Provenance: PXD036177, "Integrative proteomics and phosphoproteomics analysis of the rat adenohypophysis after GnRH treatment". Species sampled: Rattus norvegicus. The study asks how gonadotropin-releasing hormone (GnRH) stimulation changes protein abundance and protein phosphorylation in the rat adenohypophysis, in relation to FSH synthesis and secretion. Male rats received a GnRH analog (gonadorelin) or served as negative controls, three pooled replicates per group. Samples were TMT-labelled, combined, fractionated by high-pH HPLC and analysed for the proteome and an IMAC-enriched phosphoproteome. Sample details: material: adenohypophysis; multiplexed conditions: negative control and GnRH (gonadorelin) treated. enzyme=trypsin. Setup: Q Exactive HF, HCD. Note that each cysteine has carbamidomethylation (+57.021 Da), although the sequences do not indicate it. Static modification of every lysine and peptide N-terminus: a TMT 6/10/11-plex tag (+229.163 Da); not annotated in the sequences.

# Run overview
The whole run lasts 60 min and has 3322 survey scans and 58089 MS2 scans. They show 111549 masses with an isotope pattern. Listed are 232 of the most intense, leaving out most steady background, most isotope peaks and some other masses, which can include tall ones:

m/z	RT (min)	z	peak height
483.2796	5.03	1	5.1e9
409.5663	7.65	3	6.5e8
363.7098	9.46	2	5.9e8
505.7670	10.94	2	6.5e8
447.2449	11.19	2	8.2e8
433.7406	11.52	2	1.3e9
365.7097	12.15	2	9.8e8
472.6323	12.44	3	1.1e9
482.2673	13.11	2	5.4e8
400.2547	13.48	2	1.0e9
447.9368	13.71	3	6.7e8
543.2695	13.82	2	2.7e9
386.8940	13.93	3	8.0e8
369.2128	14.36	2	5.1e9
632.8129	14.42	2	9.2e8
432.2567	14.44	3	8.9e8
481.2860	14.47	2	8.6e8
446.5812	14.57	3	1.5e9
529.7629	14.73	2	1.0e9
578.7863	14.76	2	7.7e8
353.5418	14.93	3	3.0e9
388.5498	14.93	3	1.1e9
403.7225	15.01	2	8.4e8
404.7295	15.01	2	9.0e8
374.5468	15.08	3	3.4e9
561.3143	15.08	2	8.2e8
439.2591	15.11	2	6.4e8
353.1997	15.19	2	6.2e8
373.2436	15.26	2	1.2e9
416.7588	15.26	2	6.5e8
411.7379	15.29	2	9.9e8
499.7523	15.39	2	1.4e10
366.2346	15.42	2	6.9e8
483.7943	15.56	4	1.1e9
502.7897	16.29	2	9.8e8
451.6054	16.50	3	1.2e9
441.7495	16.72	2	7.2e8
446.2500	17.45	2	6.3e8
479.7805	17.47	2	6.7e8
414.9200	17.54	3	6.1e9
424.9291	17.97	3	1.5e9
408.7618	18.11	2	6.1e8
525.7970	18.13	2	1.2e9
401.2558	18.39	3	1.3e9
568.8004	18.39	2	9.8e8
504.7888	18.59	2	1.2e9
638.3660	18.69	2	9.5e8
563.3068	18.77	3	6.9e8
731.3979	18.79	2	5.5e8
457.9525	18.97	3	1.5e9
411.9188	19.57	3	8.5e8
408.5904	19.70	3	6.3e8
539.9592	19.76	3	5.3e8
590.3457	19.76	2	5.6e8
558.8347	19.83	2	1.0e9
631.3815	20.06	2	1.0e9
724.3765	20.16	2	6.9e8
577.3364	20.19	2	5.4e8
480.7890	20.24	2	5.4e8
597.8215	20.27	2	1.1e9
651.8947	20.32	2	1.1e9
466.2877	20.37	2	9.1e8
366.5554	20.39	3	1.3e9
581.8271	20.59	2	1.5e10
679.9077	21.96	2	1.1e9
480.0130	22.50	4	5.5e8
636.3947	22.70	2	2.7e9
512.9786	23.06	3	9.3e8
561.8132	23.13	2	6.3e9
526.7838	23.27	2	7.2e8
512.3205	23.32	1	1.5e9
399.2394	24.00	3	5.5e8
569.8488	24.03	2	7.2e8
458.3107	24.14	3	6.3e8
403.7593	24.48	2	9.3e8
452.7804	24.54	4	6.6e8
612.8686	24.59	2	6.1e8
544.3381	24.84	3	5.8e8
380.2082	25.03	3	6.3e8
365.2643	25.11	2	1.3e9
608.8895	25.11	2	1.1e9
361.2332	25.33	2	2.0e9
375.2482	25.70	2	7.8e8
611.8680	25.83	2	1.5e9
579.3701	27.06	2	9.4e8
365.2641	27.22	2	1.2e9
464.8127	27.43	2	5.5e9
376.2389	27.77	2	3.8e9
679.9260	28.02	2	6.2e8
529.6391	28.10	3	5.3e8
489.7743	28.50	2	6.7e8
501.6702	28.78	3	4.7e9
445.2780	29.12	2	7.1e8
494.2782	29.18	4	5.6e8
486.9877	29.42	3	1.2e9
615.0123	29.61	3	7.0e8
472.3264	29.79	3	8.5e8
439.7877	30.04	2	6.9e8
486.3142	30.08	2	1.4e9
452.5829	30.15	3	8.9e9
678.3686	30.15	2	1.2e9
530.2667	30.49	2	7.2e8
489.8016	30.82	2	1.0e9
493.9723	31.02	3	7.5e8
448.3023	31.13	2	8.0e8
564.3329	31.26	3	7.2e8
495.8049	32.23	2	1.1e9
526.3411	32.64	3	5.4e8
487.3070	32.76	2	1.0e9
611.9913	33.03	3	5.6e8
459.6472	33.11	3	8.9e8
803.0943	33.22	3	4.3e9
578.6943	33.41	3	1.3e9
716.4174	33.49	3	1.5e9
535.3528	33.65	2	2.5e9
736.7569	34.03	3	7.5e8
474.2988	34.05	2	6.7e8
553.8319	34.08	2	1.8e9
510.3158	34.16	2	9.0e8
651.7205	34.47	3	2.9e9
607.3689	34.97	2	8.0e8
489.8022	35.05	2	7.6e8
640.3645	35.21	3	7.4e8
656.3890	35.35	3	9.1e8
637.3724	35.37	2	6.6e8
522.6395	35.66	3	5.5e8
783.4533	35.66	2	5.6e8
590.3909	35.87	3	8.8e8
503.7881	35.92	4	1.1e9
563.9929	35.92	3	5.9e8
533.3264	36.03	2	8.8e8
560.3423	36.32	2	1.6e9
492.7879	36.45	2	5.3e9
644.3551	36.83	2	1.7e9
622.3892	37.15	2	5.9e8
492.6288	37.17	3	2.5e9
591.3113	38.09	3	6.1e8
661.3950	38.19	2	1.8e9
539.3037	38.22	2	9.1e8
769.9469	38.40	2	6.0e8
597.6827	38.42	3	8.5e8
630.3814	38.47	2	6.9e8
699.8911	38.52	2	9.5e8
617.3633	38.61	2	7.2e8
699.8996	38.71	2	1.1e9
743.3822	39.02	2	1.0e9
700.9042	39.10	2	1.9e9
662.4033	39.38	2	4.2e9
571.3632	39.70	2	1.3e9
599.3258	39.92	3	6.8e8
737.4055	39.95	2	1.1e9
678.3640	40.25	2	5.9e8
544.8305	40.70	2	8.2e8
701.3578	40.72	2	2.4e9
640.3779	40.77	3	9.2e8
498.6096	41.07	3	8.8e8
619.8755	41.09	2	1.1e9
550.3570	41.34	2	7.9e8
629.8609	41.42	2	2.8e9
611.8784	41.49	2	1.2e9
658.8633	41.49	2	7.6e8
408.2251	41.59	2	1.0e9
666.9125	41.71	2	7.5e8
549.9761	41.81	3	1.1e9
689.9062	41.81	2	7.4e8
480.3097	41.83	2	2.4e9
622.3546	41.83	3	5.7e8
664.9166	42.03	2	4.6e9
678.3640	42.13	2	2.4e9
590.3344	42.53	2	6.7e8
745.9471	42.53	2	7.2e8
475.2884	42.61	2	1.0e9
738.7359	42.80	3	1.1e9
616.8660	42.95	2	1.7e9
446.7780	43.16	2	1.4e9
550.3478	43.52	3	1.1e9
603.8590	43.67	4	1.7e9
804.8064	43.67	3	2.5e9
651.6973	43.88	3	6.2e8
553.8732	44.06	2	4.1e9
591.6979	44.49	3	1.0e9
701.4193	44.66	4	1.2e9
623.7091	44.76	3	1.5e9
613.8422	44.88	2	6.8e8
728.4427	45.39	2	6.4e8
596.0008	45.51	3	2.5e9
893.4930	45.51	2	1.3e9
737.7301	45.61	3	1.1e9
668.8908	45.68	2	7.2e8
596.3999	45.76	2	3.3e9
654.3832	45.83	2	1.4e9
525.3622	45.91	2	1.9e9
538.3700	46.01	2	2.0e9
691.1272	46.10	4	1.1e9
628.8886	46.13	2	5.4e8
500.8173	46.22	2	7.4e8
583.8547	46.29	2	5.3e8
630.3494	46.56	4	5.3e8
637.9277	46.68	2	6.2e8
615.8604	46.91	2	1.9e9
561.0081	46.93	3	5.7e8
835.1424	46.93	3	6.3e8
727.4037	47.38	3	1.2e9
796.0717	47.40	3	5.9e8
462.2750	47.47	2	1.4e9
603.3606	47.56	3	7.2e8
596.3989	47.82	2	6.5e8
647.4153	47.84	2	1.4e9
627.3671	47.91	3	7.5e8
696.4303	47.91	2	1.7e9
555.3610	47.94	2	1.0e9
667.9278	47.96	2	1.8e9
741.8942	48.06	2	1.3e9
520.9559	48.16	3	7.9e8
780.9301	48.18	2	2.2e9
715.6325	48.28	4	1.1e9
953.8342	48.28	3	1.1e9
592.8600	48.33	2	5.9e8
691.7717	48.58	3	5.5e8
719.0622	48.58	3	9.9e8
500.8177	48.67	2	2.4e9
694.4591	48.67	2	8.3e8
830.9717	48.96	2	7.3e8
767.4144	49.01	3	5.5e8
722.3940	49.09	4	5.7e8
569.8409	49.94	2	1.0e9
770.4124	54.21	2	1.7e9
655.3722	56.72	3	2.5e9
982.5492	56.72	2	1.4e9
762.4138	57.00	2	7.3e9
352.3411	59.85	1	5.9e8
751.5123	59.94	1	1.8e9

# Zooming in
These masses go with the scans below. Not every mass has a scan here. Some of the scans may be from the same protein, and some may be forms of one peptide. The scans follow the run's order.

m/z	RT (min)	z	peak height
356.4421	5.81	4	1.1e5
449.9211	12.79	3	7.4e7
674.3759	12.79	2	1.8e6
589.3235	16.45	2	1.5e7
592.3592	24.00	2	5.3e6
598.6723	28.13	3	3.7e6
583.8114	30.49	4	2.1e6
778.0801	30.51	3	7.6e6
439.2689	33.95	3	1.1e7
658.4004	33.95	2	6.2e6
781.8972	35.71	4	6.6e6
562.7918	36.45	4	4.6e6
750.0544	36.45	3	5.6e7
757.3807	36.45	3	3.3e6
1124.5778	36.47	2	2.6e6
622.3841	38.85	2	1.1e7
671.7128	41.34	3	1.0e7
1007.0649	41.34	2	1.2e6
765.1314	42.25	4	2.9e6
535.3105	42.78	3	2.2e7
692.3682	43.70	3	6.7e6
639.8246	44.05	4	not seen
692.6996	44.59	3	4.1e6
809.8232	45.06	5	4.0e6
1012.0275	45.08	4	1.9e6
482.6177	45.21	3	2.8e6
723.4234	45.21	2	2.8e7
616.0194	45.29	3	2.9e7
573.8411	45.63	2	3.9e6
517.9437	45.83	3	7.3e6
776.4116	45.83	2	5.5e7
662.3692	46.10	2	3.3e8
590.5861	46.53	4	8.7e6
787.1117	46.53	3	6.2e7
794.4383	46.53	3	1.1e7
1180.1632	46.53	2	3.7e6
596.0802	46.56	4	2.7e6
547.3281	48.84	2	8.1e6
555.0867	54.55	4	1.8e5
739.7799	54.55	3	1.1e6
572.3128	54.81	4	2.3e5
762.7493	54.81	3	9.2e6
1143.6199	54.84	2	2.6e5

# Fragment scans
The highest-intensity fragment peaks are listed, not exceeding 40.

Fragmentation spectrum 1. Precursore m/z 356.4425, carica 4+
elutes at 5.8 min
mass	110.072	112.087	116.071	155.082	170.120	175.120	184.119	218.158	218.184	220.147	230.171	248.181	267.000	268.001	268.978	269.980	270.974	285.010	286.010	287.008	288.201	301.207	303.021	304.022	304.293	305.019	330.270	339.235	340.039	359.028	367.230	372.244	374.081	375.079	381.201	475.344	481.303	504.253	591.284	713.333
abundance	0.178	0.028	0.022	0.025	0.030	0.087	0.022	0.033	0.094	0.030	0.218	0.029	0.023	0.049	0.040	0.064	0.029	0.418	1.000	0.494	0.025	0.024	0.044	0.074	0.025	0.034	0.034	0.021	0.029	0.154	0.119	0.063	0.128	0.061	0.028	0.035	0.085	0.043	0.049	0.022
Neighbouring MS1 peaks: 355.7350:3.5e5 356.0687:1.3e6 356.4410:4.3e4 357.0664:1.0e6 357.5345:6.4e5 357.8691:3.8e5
Peak assignments: none made
Peptide: unknown

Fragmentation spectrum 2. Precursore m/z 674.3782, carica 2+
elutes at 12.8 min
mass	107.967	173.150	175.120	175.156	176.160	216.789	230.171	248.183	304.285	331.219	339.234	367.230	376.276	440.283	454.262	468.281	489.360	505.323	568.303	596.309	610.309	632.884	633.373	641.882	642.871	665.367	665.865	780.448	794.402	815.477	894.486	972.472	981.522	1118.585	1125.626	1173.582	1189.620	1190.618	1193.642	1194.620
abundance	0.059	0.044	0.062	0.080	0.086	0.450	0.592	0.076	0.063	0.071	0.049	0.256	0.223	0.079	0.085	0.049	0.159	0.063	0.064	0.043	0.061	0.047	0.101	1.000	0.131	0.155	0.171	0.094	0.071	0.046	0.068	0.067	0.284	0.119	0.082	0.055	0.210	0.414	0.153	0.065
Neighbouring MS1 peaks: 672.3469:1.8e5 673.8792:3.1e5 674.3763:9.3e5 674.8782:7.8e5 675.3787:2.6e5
Peak assignments: [(376.276, "y1"), (505.323, "y2"), (633.373, "y3"), (780.448, "y4"), (894.486, "y5"), (981.522, "y6"), (367.230, "b1"), (454.262, "b2"), (568.303, "b3"), (972.472, "b6"), (339.234, "a1"), (665.367, "precursor-18(2+)"), (665.865, "precursor-17(2+)"), (230.171, "cleaved tag")]
Peptide: HSNFQEK [99%]
From: SEC23-interacting protein (Sec23ip, A6IA18)

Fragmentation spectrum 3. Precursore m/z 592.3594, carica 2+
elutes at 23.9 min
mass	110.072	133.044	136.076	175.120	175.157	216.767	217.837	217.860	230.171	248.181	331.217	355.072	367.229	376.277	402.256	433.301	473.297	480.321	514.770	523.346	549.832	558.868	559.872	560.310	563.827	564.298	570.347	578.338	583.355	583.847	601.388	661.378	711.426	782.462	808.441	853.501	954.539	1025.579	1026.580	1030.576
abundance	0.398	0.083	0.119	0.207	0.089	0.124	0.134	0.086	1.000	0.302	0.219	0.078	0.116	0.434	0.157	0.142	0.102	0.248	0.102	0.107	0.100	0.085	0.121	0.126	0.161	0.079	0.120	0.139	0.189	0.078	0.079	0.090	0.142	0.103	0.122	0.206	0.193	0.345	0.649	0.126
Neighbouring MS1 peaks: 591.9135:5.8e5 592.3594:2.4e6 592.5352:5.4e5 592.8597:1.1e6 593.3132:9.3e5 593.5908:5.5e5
Peak assignments: [(376.277, "y1"), (523.346, "y2"), (711.426, "y4"), (782.462, "y5"), (853.501, "y6"), (331.217, "b1"), (402.256, "b2"), (473.297, "b3"), (661.378, "b5"), (808.441, "b6"), (583.355, "precursor-18(2+)"), (583.847, "precursor-17(2+)"), (230.171, "cleaved tag")]
Peptide: TAASTFK [99%]
From: TBC1 domain family member 20 (Tbc1d20, F7EVY6)

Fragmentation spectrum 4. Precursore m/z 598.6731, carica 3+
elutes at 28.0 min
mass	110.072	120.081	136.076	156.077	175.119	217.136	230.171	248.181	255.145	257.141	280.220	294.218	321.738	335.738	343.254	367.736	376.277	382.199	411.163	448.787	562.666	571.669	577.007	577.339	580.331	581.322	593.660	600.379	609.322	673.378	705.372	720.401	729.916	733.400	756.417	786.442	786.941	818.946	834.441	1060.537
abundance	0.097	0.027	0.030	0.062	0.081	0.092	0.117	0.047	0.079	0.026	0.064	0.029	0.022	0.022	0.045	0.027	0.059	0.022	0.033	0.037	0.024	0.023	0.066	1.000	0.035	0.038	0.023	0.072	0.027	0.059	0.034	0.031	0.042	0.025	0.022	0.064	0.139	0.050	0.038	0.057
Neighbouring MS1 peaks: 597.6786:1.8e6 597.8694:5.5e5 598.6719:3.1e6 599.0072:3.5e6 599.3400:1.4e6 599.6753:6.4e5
Peak assignments: [(175.119, "y1"), (733.400, "y6"), (834.441, "y7"), (1060.537, "y9"), (294.218, "b1(2+)"), (367.736, "b2(2+)"), (705.372, "b8(2+)"), (255.145, "y2-17"), (577.339, "precursor-64(3+)"), (120.081, "immonium F"), (230.171, "cleaved tag")]
Peptide: KM[+15.9949]PETFSNLPR [90%]
From: NEDD4 family-interacting protein 1 (Ndfip1, Q5U2S1)

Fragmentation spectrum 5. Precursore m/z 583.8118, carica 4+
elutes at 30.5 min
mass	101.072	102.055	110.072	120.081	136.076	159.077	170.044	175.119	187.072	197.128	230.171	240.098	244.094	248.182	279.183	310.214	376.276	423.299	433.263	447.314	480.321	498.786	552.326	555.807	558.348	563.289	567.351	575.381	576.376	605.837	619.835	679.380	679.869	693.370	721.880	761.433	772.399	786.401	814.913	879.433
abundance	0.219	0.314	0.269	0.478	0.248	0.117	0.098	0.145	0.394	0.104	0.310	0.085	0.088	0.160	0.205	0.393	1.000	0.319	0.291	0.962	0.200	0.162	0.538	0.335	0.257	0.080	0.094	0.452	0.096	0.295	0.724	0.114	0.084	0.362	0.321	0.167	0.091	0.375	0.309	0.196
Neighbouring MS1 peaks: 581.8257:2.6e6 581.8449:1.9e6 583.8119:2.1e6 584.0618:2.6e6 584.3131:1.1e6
Peak assignments: [(376.276, "y1"), (447.314, "y2"), (761.433, "y5"), (433.263, "b3(2+)"), (498.786, "b4(2+)"), (555.807, "b5(2+)"), (619.835, "b6(2+)"), (693.370, "b7(2+)"), (721.880, "b8(2+)"), (786.401, "b9(2+)"), (814.913, "b10(2+)"), (879.433, "b11(2+)"), (558.348, "y3-17"), (159.077, "int. GE-28"), (187.072, "int. GE"), (244.094, "int. GEG"), (101.072, "immonium Q"), (102.055, "immonium E"), (120.081, "immonium F"), (136.076, "immonium Y"), (230.171, "cleaved tag")]
Peptide: YKDMNQFGEGEQAK [99%]
From: Vigilin (Hdlbp, Q9Z1A6)

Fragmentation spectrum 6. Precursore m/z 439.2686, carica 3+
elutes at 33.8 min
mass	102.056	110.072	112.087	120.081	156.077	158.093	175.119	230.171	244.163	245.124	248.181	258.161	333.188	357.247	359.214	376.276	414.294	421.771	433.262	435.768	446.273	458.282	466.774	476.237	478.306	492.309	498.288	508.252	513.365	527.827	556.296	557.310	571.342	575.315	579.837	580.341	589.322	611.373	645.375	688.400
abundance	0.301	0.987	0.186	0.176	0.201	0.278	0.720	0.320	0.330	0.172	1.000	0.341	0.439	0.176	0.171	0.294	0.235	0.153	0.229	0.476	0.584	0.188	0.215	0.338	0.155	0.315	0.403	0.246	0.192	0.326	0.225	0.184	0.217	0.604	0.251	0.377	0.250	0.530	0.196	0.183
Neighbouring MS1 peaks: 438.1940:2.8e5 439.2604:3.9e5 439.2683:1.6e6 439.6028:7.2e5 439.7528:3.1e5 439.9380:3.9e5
Peak assignments: [(175.119, "y1"), (333.188, "y3"), (446.273, "y4"), (575.315, "y5"), (688.400, "y6"), (258.161, "b2(2+)"), (435.768, "b5(2+)"), (492.309, "b6(2+)"), (527.827, "b7(2+)"), (571.342, "b8(2+)"), (158.093, "y1-17"), (245.124, "y2-17"), (557.310, "y5-18"), (498.288, "b2-17"), (611.373, "b3-17"), (433.262, "precursor-18(3+)"), (102.056, "immonium E"), (112.087, "immonium R-17"), (230.171, "cleaved tag")]
Peptide: RELLELASR [99%]
From: Vigilin (Hdlbp, Q9Z1A6)

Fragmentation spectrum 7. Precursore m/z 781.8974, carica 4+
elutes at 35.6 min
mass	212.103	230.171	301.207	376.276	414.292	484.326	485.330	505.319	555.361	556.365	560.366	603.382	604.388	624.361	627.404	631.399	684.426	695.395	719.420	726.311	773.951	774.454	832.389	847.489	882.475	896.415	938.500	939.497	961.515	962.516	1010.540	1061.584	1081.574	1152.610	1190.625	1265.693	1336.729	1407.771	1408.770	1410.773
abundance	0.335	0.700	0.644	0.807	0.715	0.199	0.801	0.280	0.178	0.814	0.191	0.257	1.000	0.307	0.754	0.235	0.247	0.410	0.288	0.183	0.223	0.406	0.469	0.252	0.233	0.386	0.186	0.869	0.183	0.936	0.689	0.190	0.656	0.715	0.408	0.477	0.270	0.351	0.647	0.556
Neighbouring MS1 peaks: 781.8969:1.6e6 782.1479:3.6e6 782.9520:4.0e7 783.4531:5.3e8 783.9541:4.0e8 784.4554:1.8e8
Peak assignments: [(376.276, "y1"), (624.361, "y3"), (695.395, "y4"), (726.311, "b10(2+)"), (832.389, "b12(2+)"), (896.415, "b13(2+)"), (631.399, "y4-64"), (230.171, "cleaved tag")]
Peptide: DLENHHNSDCLVQLSNPNIATM[+15.9949]K [90%]
From: Uridine phosphorylase (Upp1, Q499V1)

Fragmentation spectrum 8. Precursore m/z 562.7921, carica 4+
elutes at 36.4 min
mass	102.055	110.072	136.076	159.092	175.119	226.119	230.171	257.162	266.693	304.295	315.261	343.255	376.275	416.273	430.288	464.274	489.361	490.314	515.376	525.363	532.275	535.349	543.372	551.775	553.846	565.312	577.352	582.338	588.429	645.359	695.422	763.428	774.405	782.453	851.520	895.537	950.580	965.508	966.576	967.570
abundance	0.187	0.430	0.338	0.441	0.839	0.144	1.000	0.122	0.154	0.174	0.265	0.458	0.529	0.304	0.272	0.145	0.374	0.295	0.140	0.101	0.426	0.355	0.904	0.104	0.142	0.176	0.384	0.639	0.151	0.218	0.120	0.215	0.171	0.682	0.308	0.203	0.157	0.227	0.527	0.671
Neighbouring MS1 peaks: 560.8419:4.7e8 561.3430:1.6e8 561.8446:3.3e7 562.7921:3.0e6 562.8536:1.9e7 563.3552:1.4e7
Peak assignments: [(376.275, "y1"), (490.314, "y2"), (577.352, "y3"), (763.428, "y4"), (532.275, "b3"), (645.359, "b4"), (774.405, "b5"), (102.055, "immonium E"), (159.092, "immonium W"), (230.171, "cleaved tag")]
Peptide: AACLESAQEPAGAWSNK [90%]
From: Vigilin (Hdlbp, Q9Z1A6)

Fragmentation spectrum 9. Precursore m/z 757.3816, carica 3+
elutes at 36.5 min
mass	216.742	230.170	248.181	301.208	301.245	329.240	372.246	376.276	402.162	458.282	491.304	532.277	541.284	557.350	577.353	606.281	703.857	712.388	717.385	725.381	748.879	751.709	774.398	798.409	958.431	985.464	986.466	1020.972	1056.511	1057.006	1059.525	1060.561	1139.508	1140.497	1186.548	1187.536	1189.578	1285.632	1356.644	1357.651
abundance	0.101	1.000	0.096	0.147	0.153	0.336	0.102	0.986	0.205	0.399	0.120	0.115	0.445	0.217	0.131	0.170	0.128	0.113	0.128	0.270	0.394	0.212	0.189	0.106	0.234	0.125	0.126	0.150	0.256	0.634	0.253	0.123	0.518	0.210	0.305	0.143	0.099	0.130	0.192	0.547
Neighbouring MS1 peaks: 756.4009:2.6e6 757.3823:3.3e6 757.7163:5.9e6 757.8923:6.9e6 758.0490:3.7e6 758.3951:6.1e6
Peak assignments: none made
Peptide: unidentified

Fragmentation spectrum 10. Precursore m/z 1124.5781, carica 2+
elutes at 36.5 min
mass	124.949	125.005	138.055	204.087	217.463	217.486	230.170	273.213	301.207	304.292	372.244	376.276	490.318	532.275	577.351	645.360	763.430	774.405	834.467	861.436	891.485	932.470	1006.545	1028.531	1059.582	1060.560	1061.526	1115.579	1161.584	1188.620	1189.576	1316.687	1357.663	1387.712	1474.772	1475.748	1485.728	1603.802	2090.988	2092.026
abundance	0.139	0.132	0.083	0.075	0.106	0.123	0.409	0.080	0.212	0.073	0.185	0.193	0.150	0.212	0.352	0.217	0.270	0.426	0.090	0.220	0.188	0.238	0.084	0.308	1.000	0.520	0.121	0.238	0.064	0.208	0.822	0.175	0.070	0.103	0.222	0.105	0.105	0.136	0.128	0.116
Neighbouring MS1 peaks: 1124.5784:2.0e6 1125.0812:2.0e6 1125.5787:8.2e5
Same neutral mass as scan 8, in a different charge state and at about the same time. The peaks in common include scan 8's b3, b4, b5, y1, y2, y3 and y4.
Peak assignments: [(376.276, "y1"), (490.318, "y2"), (577.351, "y3"), (763.430, "y4"), (834.467, "y5"), (891.485, "y6"), (1059.582, "y8"), (1188.620, "y9"), (1316.687, "y10"), (1387.712, "y11"), (1603.802, "y13"), (301.207, "b1"), (372.244, "b2"), (532.275, "b3"), (645.360, "b4"), (774.405, "b5"), (861.436, "b6"), (932.470, "b7"), (1189.576, "b9"), (1357.663, "b11"), (1485.728, "b13"), (273.213, "a1"), (1161.584, "a9"), (1115.579, "precursor-18(2+)"), (230.170, "cleaved tag")]
Peptide: AACLESAQEPAGAWSNK [99%]
From: Vigilin (Hdlbp, Q9Z1A6)

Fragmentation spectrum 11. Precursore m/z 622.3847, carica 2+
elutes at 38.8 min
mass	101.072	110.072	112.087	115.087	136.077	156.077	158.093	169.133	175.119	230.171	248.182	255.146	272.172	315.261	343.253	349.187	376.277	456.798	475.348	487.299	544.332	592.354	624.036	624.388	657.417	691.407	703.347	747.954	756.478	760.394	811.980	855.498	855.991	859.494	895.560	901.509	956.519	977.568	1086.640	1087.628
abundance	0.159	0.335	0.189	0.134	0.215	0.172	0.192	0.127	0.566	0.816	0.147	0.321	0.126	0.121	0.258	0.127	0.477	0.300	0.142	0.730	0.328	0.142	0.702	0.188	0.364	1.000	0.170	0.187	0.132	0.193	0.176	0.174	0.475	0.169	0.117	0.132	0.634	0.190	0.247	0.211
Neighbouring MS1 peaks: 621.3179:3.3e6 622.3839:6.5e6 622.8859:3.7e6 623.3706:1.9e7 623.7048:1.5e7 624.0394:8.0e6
Peak assignments: [(175.119, "y1"), (272.172, "y2"), (901.509, "y8"), (343.253, "b1"), (158.093, "y1-17"), (255.146, "y2-17"), (315.261, "a1"), (101.072, "immonium Q"), (112.087, "immonium R-17"), (230.171, "cleaved tag")]
Peptide: LQISTSLPR [99%]
From: Trafficking protein particle complex subunit 9 (Trappc9, E9PU02)

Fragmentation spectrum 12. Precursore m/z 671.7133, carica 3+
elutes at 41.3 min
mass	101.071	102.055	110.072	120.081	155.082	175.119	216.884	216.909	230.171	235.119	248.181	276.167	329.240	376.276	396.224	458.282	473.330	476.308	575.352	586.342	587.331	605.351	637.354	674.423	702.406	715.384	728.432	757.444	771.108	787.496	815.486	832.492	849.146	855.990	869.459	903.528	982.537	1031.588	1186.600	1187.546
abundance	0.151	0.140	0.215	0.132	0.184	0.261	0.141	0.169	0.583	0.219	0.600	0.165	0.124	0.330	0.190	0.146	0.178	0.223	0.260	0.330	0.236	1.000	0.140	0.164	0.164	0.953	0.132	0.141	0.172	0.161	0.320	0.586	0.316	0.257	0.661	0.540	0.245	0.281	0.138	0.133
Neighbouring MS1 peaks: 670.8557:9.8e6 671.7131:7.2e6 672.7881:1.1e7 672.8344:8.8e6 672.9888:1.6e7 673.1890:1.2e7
Peak assignments: [(175.119, "y1"), (575.352, "y5"), (674.423, "y6"), (832.492, "y8"), (903.528, "y9"), (1031.588, "y10"), (458.282, "b2"), (586.342, "b3"), (715.384, "b4"), (869.459, "b6"), (982.537, "b7"), (396.224, "int. PGLQ"), (101.071, "immonium Q"), (102.055, "immonium E"), (230.171, "cleaved tag")]
Peptide: DIQEPGLQAGTVTVISR [99%]
From: Nectin cell adhesion molecule 2 (Nectin2, Q5FVC5)

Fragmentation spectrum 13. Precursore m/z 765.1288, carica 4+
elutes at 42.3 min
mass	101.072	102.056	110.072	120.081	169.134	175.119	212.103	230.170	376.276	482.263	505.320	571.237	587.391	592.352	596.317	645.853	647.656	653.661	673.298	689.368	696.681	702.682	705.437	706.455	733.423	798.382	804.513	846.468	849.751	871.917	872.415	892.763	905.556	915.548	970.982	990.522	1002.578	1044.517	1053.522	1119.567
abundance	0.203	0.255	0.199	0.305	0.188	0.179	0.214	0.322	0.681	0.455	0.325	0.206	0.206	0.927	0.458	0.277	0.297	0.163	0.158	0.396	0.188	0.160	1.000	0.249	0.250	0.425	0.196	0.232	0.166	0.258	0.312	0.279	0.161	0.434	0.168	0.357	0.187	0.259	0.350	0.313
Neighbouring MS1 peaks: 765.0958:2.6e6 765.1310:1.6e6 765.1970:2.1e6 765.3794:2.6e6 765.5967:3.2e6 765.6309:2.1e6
Peak assignments: [(175.119, "y1"), (587.391, "y5"), (846.468, "y8"), (990.522, "y10"), (1119.567, "y11"), (673.298, "b10(2+)"), (798.382, "b12(2+)"), (871.917, "b13(2+)"), (102.056, "immonium E"), (110.072, "immonium H"), (120.081, "immonium F"), (230.170, "cleaved tag"), (872.415, "b13(2+) iso1")]
Peptide: SIM[+15.9949]EECGGVHIHFPVEGSGSDTVVIR [90%]
From: Vigilin (Hdlbp, Q9Z1A6)

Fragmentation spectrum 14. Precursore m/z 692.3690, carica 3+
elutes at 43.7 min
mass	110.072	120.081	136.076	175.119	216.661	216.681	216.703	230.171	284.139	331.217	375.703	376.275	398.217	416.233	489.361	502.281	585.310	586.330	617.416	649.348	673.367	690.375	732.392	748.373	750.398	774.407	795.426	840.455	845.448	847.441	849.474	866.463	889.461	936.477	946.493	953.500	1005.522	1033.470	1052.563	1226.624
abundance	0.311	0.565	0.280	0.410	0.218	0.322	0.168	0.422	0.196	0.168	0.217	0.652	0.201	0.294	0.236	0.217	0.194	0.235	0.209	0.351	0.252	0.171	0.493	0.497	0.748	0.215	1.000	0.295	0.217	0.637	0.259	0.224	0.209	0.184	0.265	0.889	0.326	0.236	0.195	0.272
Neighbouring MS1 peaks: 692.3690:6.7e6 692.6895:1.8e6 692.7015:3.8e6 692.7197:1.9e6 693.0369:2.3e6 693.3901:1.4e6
Peak assignments: [(175.119, "y1"), (795.426, "y6"), (398.217, "y6(2+)"), (866.463, "y7"), (953.500, "y8"), (1052.563, "y9"), (1226.624, "y11"), (502.281, "b3"), (649.348, "b4"), (750.398, "b5"), (849.474, "b6"), (936.477, "y8-17"), (732.392, "b5-18"), (1005.522, "b8-18"), (110.072, "immonium H"), (120.081, "immonium F"), (230.171, "cleaved tag")]
Peptide: ANSFTVSSVSAPSWLHR [99%]
From: Vigilin (Hdlbp, Q9Z1A6)

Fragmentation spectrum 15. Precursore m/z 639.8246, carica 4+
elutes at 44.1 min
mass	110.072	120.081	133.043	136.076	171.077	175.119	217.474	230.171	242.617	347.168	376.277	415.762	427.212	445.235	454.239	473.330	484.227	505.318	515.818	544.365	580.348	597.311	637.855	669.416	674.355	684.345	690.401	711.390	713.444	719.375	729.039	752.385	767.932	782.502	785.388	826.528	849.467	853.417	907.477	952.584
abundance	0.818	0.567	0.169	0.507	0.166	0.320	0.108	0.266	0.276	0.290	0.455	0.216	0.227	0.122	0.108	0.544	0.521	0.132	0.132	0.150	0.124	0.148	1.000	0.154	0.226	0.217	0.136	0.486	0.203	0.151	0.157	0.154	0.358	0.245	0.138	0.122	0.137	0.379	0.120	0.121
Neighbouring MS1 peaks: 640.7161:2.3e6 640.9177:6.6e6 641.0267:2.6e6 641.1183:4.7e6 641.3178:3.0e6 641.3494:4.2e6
Peak assignments: [(376.277, "y1"), (473.330, "y2"), (544.365, "y3"), (120.081, "immonium F"), (230.171, "cleaved tag")]
Peptide: APDM[+15.9949]SSSEEFPSFGAQVAPK [60%]; alternatively something else [40%]
From: a variant or close relative of Vigilin (Hdlbp, Q9Z1A6), if the peptide is right

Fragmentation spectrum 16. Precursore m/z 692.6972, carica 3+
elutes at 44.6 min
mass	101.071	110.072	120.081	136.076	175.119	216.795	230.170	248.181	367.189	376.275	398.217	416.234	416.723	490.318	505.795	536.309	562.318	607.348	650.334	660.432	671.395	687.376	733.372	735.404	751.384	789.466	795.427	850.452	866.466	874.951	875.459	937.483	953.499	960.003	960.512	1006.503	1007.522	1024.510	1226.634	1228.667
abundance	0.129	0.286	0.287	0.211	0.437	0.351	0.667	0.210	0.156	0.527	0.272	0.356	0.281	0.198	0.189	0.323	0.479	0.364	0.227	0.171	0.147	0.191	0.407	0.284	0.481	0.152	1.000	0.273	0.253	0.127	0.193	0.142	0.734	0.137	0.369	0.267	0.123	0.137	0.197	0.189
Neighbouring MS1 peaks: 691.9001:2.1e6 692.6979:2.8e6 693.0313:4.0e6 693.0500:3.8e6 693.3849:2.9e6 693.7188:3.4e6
Compared with scan 14, this peptide measures about 0.98 Da heavier. Shared peaks include scan 14's y1, y6, y6(2+), y7, y8 and y11. Moved by the same mass: that scan's b4 to 650.334, b5 to 751.384, b6 to 850.452.
Peak assignments: [(175.119, "y1"), (795.427, "y6"), (398.217, "y6(2+)"), (866.466, "y7"), (953.499, "y8"), (1226.634, "y11"), (416.234, "b2"), (650.334, "b4"), (751.384, "b5"), (850.452, "b6"), (937.483, "b7"), (1024.510, "b8"), (733.372, "b5-18"), (1006.503, "b8-18"), (110.072, "immonium H"), (120.081, "immonium F"), (230.170, "cleaved tag")]
Peptide: AN[+0.9840]SFTVSSVSAPSWLHR [98%]
From: Vigilin (Hdlbp, Q9Z1A6)

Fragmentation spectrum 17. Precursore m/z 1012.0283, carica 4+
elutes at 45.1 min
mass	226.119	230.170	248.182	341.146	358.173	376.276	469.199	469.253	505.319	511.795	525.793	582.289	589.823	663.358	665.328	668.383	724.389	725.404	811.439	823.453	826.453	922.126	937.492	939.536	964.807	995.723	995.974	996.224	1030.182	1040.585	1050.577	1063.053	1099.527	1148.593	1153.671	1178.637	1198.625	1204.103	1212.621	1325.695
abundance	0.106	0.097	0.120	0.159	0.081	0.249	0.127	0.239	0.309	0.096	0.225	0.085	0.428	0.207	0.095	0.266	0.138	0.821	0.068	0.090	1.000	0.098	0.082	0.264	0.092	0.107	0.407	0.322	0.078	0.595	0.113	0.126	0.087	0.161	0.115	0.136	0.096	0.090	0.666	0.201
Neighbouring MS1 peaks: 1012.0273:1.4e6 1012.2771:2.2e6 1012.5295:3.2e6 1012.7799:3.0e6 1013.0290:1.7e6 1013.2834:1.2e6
Peak assignments: [(376.276, "y1"), (505.319, "y2"), (668.383, "y3"), (725.404, "y4"), (826.453, "y5"), (939.536, "y6"), (1040.585, "y7"), (1153.671, "y8"), (811.439, "y12(2+)"), (724.389, "b4"), (823.453, "b5"), (937.492, "b6"), (469.253, "b6(2+)"), (1050.577, "b7"), (525.793, "b7(2+)"), (1178.637, "b8"), (589.823, "b8(2+)"), (1325.695, "b9"), (663.358, "b9(2+)"), (1063.053, "b14(2+)"), (1148.593, "b16(2+)"), (1212.621, "b17(2+)"), (922.126, "b20(3+)"), (964.807, "b21(3+)"), (511.795, "y7-18(2+)"), (1204.103, "b17-17(2+)"), (226.119, "int. QP"), (341.146, "int. PQD"), (582.289, "int. PQDQI"), (230.170, "cleaved tag")]
Peptide: LEHDVNIQFPDKDDGNQPQDQITITGYEK [99%]
From: Vigilin (Hdlbp, Q9Z1A6)

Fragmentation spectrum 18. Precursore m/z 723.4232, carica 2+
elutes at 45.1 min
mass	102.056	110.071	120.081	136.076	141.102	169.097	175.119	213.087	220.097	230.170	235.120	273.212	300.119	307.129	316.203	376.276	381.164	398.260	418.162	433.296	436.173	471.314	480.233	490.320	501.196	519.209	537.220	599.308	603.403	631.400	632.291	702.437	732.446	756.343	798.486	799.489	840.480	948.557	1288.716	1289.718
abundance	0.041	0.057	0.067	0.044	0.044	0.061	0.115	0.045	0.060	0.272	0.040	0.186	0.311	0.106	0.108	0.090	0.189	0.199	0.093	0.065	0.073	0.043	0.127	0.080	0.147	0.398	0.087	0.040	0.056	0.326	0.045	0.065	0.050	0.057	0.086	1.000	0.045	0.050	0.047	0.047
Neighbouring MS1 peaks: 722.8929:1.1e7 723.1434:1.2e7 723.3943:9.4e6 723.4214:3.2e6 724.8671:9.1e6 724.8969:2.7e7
Peak assignments: [(376.276, "y1"), (490.320, "y2"), (603.403, "y3"), (732.446, "y4"), (471.314, "b2"), (102.056, "immonium E"), (230.170, "cleaved tag")]
Peptide: LQQDELNK [85%]; alternatively something else [15%]

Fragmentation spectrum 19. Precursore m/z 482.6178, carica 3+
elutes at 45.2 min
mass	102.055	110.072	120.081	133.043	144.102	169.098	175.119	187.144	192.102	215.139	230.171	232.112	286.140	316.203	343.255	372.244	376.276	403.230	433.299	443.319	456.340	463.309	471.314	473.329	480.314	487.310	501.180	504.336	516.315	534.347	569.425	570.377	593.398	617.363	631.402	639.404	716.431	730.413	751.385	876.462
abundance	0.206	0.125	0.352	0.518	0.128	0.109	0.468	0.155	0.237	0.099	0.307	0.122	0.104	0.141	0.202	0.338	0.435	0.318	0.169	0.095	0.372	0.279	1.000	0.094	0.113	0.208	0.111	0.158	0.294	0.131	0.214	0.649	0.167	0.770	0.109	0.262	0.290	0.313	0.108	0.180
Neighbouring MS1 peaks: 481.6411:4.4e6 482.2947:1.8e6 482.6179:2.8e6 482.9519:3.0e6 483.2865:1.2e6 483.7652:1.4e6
Peak assignments: [(175.119, "y1"), (403.230, "y3"), (516.315, "y4"), (617.363, "y5"), (716.431, "y6"), (876.462, "y7"), (372.244, "b2"), (471.314, "b3"), (570.377, "b4"), (730.413, "b5"), (443.319, "a3"), (187.144, "int. TL-28"), (215.139, "int. TL"), (133.043, "immonium C(cam)"), (230.171, "cleaved tag")]
Peptide: AAVVCVTLLDR [99%]
From: Uridine phosphorylase (Upp1, Q499V1)

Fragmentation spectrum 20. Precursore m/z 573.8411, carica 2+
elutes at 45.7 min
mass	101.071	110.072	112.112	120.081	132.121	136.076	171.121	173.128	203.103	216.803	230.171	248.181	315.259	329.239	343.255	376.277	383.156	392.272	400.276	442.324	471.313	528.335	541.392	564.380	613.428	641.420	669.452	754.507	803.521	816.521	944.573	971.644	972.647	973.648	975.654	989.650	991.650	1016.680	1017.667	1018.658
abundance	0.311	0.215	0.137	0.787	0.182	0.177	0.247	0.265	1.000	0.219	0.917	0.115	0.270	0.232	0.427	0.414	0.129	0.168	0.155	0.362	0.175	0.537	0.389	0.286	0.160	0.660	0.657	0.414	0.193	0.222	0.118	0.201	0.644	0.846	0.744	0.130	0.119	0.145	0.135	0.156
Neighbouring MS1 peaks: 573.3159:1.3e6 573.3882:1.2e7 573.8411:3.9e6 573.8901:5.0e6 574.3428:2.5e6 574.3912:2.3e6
Peak assignments: [(203.103, "y2"), (329.239, "b1"), (442.324, "b2"), (541.392, "b3"), (669.452, "b4"), (816.521, "b5"), (944.573, "b6"), (101.071, "immonium Q"), (120.081, "immonium F"), (230.171, "cleaved tag")]
Peptide: VIVQFQPS [98%]
From: SEC23-interacting protein (Sec23ip, A6IA18)

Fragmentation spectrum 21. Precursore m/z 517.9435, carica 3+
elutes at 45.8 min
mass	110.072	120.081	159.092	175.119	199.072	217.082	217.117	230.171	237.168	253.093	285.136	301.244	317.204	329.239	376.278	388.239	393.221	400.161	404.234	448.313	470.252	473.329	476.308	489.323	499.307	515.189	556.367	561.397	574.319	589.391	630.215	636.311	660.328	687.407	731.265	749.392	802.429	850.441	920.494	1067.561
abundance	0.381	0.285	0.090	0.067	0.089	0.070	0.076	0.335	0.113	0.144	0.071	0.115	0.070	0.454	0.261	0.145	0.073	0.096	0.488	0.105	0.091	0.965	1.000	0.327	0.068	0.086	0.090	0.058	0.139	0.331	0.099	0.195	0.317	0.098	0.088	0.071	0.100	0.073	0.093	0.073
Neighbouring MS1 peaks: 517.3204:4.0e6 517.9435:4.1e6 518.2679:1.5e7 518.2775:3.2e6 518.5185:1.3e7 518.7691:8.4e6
Peak assignments: [(175.119, "y1"), (393.221, "y3"), (636.311, "y5"), (749.392, "y6"), (850.441, "y7"), (317.204, "b1"), (388.239, "b2"), (574.319, "b3"), (120.081, "immonium F"), (159.092, "immonium W"), (230.171, "cleaved tag")]
Peptide: SAWQTLNEFAR [99%]
From: SEC23-interacting protein (Sec23ip, A6IA18)

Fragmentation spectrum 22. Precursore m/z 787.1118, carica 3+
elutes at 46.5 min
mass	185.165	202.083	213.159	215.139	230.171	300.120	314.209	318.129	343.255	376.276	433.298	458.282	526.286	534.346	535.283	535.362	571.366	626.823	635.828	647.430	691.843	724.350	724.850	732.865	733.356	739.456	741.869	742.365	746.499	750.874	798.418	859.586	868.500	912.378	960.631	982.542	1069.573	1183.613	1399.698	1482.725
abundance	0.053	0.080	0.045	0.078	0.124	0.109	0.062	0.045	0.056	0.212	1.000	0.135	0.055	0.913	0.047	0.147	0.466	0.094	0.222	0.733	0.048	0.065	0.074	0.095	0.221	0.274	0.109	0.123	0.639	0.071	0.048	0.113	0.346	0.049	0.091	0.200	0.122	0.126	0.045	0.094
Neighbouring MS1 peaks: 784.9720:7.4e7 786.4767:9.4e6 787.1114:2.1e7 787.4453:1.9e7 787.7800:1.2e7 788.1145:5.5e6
Peak assignments: [(376.276, "y1"), (433.298, "y2"), (534.346, "y3"), (647.430, "y4"), (746.499, "y5"), (859.586, "y6"), (960.631, "y7"), (343.255, "b1"), (458.282, "b2"), (571.366, "b3"), (739.456, "b5"), (868.500, "b6"), (982.542, "b7"), (1069.573, "b8"), (1183.613, "b9"), (1399.698, "b11"), (1482.725, "b12-18"), (185.165, "int. IV-28"), (202.083, "int. NS"), (213.159, "int. IV"), (215.139, "int. TI"), (300.120, "int. SET-18"), (314.209, "int. TIV"), (318.129, "int. SET"), (230.171, "cleaved tag")]
Peptide: IDLPAENSNSETIVITGK [99%]
From: Vigilin (Hdlbp, Q9Z1A6)

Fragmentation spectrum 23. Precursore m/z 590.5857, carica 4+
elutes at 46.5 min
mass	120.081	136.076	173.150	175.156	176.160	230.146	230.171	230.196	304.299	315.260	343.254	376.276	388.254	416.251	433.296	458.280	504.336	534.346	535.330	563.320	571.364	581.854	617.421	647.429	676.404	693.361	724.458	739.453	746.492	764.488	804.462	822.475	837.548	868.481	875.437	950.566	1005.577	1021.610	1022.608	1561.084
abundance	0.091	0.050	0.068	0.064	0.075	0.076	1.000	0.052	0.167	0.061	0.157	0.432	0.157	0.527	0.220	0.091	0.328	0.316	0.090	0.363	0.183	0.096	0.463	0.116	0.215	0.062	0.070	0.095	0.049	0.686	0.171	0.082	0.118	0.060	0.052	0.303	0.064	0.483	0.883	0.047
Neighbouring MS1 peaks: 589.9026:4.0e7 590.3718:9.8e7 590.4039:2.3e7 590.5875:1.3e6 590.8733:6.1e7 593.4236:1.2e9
The same neutral mass as scan 22, in a different charge state and at about the same time. Shared peaks include that scan's b2, b3, b5, y1, y2, y3, y4 and y5.
Peak assignments: [(376.276, "y1"), (433.296, "y2"), (534.346, "y3"), (647.429, "y4"), (746.492, "y5"), (343.254, "b1"), (458.280, "b2"), (571.364, "b3"), (739.453, "b5"), (315.260, "a1"), (230.171, "cleaved tag")]
Peptide: IDLPAENSNSETIVITGK [99%]
From: Vigilin (Hdlbp, Q9Z1A6)

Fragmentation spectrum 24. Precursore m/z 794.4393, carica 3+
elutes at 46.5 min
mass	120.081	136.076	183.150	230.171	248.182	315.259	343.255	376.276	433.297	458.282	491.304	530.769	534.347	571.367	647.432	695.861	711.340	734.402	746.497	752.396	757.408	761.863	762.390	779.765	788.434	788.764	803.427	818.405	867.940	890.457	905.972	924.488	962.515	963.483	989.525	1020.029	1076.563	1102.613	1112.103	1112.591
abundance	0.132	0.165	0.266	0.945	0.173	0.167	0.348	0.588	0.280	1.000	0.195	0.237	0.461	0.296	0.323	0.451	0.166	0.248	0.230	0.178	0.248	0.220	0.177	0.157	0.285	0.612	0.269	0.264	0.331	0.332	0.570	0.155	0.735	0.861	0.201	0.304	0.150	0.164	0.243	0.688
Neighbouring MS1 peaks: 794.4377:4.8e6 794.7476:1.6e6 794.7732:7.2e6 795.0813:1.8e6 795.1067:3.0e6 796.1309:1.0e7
Compared with scan 23, this peptide measures about 21.98 Da heavier. Recurring here: scan 23's b1, b2, b3, y1, y2, y3, y4 and y5.
Peak assignments: [(376.276, "y1"), (433.297, "y2"), (534.347, "y3"), (647.432, "y4"), (746.497, "y5"), (757.408, "y12(2+)"), (905.972, "y15(2+)"), (962.515, "y16(2+)"), (1020.029, "y17(2+)"), (343.255, "b1"), (458.282, "b2"), (571.367, "b3"), (315.259, "a1"), (788.434, "precursor-18(3+)"), (788.764, "precursor-17(3+)"), (230.171, "cleaved tag")]
Peptide: IDLPAENSNSETIVITGK with a sodium ion in place of a proton (+21.982 Da) (unlocalised) [90%]
From: Vigilin (Hdlbp, Q9Z1A6)

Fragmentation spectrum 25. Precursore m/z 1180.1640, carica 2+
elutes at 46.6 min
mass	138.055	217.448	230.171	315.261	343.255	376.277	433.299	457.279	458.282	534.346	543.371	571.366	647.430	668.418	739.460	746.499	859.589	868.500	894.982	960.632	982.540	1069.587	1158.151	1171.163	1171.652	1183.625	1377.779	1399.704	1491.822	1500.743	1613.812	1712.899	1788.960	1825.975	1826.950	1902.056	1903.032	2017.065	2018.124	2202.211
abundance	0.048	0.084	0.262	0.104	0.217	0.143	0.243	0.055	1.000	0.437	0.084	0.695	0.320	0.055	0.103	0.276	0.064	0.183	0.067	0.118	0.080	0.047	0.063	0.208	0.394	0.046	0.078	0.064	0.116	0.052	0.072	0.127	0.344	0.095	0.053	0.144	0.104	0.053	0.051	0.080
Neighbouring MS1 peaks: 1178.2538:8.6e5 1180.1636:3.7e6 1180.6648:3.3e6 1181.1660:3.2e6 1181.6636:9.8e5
Same neutral mass as scan 22, at another charge and at about the same time. Recurring here: that scan's b11, y1, y2, y3, y4, y5, y6 and y7.
Peak assignments: [(376.277, "y1"), (433.299, "y2"), (534.346, "y3"), (647.430, "y4"), (746.499, "y5"), (859.589, "y6"), (960.632, "y7"), (1377.779, "y11"), (1491.822, "y12"), (1788.960, "y15"), (894.982, "y15(2+)"), (1902.056, "y16"), (2017.065, "y17"), (343.255, "b1"), (458.282, "b2"), (571.366, "b3"), (668.418, "b4"), (739.460, "b5"), (868.500, "b6"), (982.540, "b7"), (1069.587, "b8"), (1183.625, "b9"), (1399.704, "b11"), (1500.743, "b12"), (1613.812, "b13"), (1712.899, "b14"), (1825.975, "b15"), (315.261, "a1"), (543.371, "a3"), (1171.163, "precursor-18(2+)"), (1171.652, "precursor-17(2+)"), (230.171, "cleaved tag")]
Peptide: IDLPAENSNSETIVITGK [99%]
From: Vigilin (Hdlbp, Q9Z1A6)

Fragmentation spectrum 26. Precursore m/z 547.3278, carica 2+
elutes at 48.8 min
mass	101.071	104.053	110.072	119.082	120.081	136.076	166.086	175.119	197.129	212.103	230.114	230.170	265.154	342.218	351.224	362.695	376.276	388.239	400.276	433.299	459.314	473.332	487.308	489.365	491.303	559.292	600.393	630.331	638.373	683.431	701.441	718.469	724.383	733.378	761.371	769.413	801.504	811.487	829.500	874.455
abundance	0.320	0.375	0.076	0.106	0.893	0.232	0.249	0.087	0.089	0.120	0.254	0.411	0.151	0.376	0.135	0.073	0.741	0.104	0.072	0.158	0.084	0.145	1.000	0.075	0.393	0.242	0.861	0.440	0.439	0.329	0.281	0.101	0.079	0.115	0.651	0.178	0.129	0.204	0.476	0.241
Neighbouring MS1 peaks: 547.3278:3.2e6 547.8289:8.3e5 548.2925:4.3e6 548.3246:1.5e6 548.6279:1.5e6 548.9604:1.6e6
Peak assignments: [(166.086, "y1"), (265.154, "y2"), (388.239, "b2"), (487.308, "b3"), (600.393, "b4"), (701.441, "b5"), (829.500, "b6"), (683.431, "b5-18"), (811.487, "b6-18"), (459.314, "a3"), (801.504, "a6"), (212.103, "int. TQ-18"), (230.114, "int. TQ"), (101.071, "immonium Q"), (120.081, "immonium F"), (230.170, "cleaved tag")]
Peptide: ASVITQVF [99%]
From: Vigilin (Hdlbp, Q9Z1A6)

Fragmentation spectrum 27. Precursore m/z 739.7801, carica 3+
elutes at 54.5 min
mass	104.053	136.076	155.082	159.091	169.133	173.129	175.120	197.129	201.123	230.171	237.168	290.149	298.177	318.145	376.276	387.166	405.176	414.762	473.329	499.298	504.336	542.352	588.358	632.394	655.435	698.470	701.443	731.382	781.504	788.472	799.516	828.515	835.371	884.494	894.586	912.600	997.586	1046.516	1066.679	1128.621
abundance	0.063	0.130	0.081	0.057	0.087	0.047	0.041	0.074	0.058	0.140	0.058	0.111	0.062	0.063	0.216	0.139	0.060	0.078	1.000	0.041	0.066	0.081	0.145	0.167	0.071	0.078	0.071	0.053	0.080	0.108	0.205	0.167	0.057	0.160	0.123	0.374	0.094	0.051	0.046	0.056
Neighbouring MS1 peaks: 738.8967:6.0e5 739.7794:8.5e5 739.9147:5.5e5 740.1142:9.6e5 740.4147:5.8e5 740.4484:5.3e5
Peak assignments: [(376.276, "y1"), (473.329, "y2"), (237.168, "y2(2+)"), (588.358, "y3"), (701.443, "y4"), (788.472, "y5"), (698.470, "b4"), (799.516, "b5"), (912.600, "b6"), (1066.679, "b8"), (781.504, "b5-18"), (894.586, "b6-18"), (155.082, "int. PG"), (173.129, "int. SL-28"), (201.123, "int. SL"), (318.145, "int. PGY"), (405.176, "int. PGYS"), (136.076, "immonium Y"), (230.171, "cleaved tag")]
Peptide: LLLETLPGYSLSLDPK [99%]
From: Trafficking protein particle complex subunit 9 (Trappc9, E9PU02)
Apparently also in the isolation window: QAIINDLMQLTADSSPVTPVGAQK [z=4] - y2 504.336, b3 542.352, y4 632.394, b4 655.435, y6 828.515, b7 997.586

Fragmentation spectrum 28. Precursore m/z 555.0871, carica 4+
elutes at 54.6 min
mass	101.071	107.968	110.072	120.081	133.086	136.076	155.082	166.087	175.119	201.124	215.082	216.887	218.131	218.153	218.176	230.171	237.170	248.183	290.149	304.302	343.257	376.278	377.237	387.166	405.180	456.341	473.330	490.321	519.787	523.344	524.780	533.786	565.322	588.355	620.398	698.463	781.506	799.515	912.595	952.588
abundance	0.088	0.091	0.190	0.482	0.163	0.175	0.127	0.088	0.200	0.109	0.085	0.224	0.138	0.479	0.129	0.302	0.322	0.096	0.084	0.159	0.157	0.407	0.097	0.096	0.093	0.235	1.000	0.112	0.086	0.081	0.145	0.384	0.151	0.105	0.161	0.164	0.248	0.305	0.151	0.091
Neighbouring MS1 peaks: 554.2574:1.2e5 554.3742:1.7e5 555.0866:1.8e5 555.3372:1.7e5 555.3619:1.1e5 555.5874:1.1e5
Same neutral mass as scan 27, in a different charge state and at about the same time. Shared peaks include scan 27's b4, b5, b6, y1, y2, y2(2+) and y3.
Peak assignments: [(376.278, "y1"), (473.330, "y2"), (237.170, "y2(2+)"), (588.355, "y3"), (343.257, "b1"), (456.341, "b2"), (698.463, "b4"), (799.515, "b5"), (912.595, "b6"), (781.506, "b5-18"), (155.082, "int. PG"), (201.124, "int. SL"), (405.180, "int. PGYS"), (136.076, "immonium Y"), (230.171, "cleaved tag")]
Peptide: LLLETLPGYSLSLDPK [99%]
From: Trafficking protein particle complex subunit 9 (Trappc9, E9PU02)

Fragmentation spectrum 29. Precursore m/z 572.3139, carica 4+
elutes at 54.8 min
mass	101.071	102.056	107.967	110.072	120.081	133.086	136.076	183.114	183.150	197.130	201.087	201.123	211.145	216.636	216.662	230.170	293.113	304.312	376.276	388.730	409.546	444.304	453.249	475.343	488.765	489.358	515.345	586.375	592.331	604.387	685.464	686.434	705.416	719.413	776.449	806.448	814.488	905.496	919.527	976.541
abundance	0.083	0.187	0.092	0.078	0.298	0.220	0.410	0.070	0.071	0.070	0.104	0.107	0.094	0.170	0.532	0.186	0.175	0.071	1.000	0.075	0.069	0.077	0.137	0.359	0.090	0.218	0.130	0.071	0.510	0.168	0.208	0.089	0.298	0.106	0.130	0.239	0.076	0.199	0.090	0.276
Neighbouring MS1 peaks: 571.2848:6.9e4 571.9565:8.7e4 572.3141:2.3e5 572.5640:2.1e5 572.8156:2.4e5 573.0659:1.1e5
Peak assignments: [(376.276, "y1"), (475.343, "y2"), (604.387, "y3"), (719.413, "y4"), (806.448, "y5"), (919.527, "y6"), (592.331, "b3"), (705.416, "b4"), (776.449, "b5"), (905.496, "b6"), (976.541, "b7"), (586.375, "y3-18"), (183.114, "int. LS-18"), (201.087, "int. AE"), (201.123, "int. LS"), (293.113, "int. YE"), (101.071, "immonium Q"), (102.056, "immonium E"), (120.081, "immonium F"), (136.076, "immonium Y"), (230.170, "cleaved tag")]
Peptide: FSQLAEAYEVLSDEVK [99%]
From: DnaJ homolog subfamily A member 3, mitochondrial (Dnaja3, A6K4R9)

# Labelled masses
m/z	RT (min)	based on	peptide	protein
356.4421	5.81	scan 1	unknown	-
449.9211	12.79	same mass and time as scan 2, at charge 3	HSNFQEK	Sec23ip
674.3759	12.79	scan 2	HSNFQEK	Sec23ip
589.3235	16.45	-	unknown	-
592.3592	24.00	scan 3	TAASTFK	Tbc1d20
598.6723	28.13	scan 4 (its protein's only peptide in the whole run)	KM[+15.9949]PETFSNLPR	Ndfip1 (rests on one peptide)
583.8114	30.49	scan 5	YKDMNQFGEGEQAK	Hdlbp
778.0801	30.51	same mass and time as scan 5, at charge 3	YKDMNQFGEGEQAK	Hdlbp
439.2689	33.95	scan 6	RELLELASR	Hdlbp
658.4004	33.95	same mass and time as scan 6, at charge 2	RELLELASR	Hdlbp
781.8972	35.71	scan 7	DLENHHNSDCLVQLSNPNIATM[+15.9949]K	Upp1
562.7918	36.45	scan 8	AACLESAQEPAGAWSNK	Hdlbp
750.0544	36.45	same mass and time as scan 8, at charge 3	AACLESAQEPAGAWSNK	Hdlbp
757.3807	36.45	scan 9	unknown	-
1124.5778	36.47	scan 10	AACLESAQEPAGAWSNK	Hdlbp
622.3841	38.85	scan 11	LQISTSLPR	Trappc9
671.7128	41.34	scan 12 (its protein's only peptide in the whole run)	DIQEPGLQAGTVTVISR	Nectin2 (rests on one peptide)
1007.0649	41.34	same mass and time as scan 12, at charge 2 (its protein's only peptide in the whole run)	DIQEPGLQAGTVTVISR	Nectin2 (rests on one peptide)
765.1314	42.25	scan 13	SIM[+15.9949]EECGGVHIHFPVEGSGSDTVVIR	Hdlbp
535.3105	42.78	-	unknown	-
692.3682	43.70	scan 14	ANSFTVSSVSAPSWLHR	Hdlbp
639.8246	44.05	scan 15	APDM[+15.9949]SSSEEFPSFGAQVAPK (uncertain)	a variant or close relative of Hdlbp, if the peptide is right
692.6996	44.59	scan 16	AN[+0.9840]SFTVSSVSAPSWLHR	Hdlbp
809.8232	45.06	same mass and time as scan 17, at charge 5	LEHDVNIQFPDKDDGNQPQDQITITGYEK	Hdlbp
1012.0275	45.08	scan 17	LEHDVNIQFPDKDDGNQPQDQITITGYEK	Hdlbp
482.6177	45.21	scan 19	AAVVCVTLLDR	Upp1
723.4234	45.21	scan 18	LQQDELNK	-
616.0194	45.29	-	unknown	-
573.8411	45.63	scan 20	VIVQFQPS	Sec23ip
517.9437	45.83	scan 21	SAWQTLNEFAR	Sec23ip
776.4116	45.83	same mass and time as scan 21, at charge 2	SAWQTLNEFAR	Sec23ip
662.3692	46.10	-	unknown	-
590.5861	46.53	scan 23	IDLPAENSNSETIVITGK	Hdlbp
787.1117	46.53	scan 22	IDLPAENSNSETIVITGK	Hdlbp
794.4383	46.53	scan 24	IDLPAENSNSETIVITGK with a sodium ion in place of a proton (+21.982 Da); the site is not settled	Hdlbp
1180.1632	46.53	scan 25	IDLPAENSNSETIVITGK	Hdlbp
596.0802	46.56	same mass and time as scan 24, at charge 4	IDLPAENSNSETIVITGK + a sodium ion in place of a proton (+21.982 Da) (site open)	Hdlbp
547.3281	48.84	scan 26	ASVITQVF	Hdlbp
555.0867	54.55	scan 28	LLLETLPGYSLSLDPK	Trappc9
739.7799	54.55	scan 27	LLLETLPGYSLSLDPK	Trappc9
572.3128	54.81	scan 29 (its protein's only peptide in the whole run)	FSQLAEAYEVLSDEVK	Dnaja3 (rests on one peptide)
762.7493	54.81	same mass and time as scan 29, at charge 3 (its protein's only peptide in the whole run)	FSQLAEAYEVLSDEVK	Dnaja3 (rests on one peptide)
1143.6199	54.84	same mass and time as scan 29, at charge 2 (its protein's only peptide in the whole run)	FSQLAEAYEVLSDEVK	Dnaja3 (rests on one peptide)

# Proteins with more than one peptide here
- Scans 2, 20 and 21: 3 peptides of SEC23-interacting protein (Sec23ip, A6IA18). These scans cover residues 395-402, 614-620 and 879-889 of its 1005 residues.
- Scans 5, 6, 8, 10, 13, 14, 16, 17, 22, 23, 24, 25 and 26: 8 peptides of Vigilin (Hdlbp, Q9Z1A6). These scans cover residues 51-67, 73-80, 89-102, 361-377, 495-503, 615-632, 678-703 and 1080-1108 of its 1268 residues. Scan 15 may belong here too.
- Scans 7 and 19: 2 peptides of Uridine phosphorylase (Upp1, Q499V1). These scans cover residues 10-32 and 267-277 of its 312 residues.
- Scans 11, 27 and 28: 2 peptides of Trafficking protein particle complex subunit 9 (Trappc9, E9PU02). These scans cover residues 422-437 and 688-696 of its 1139 residues.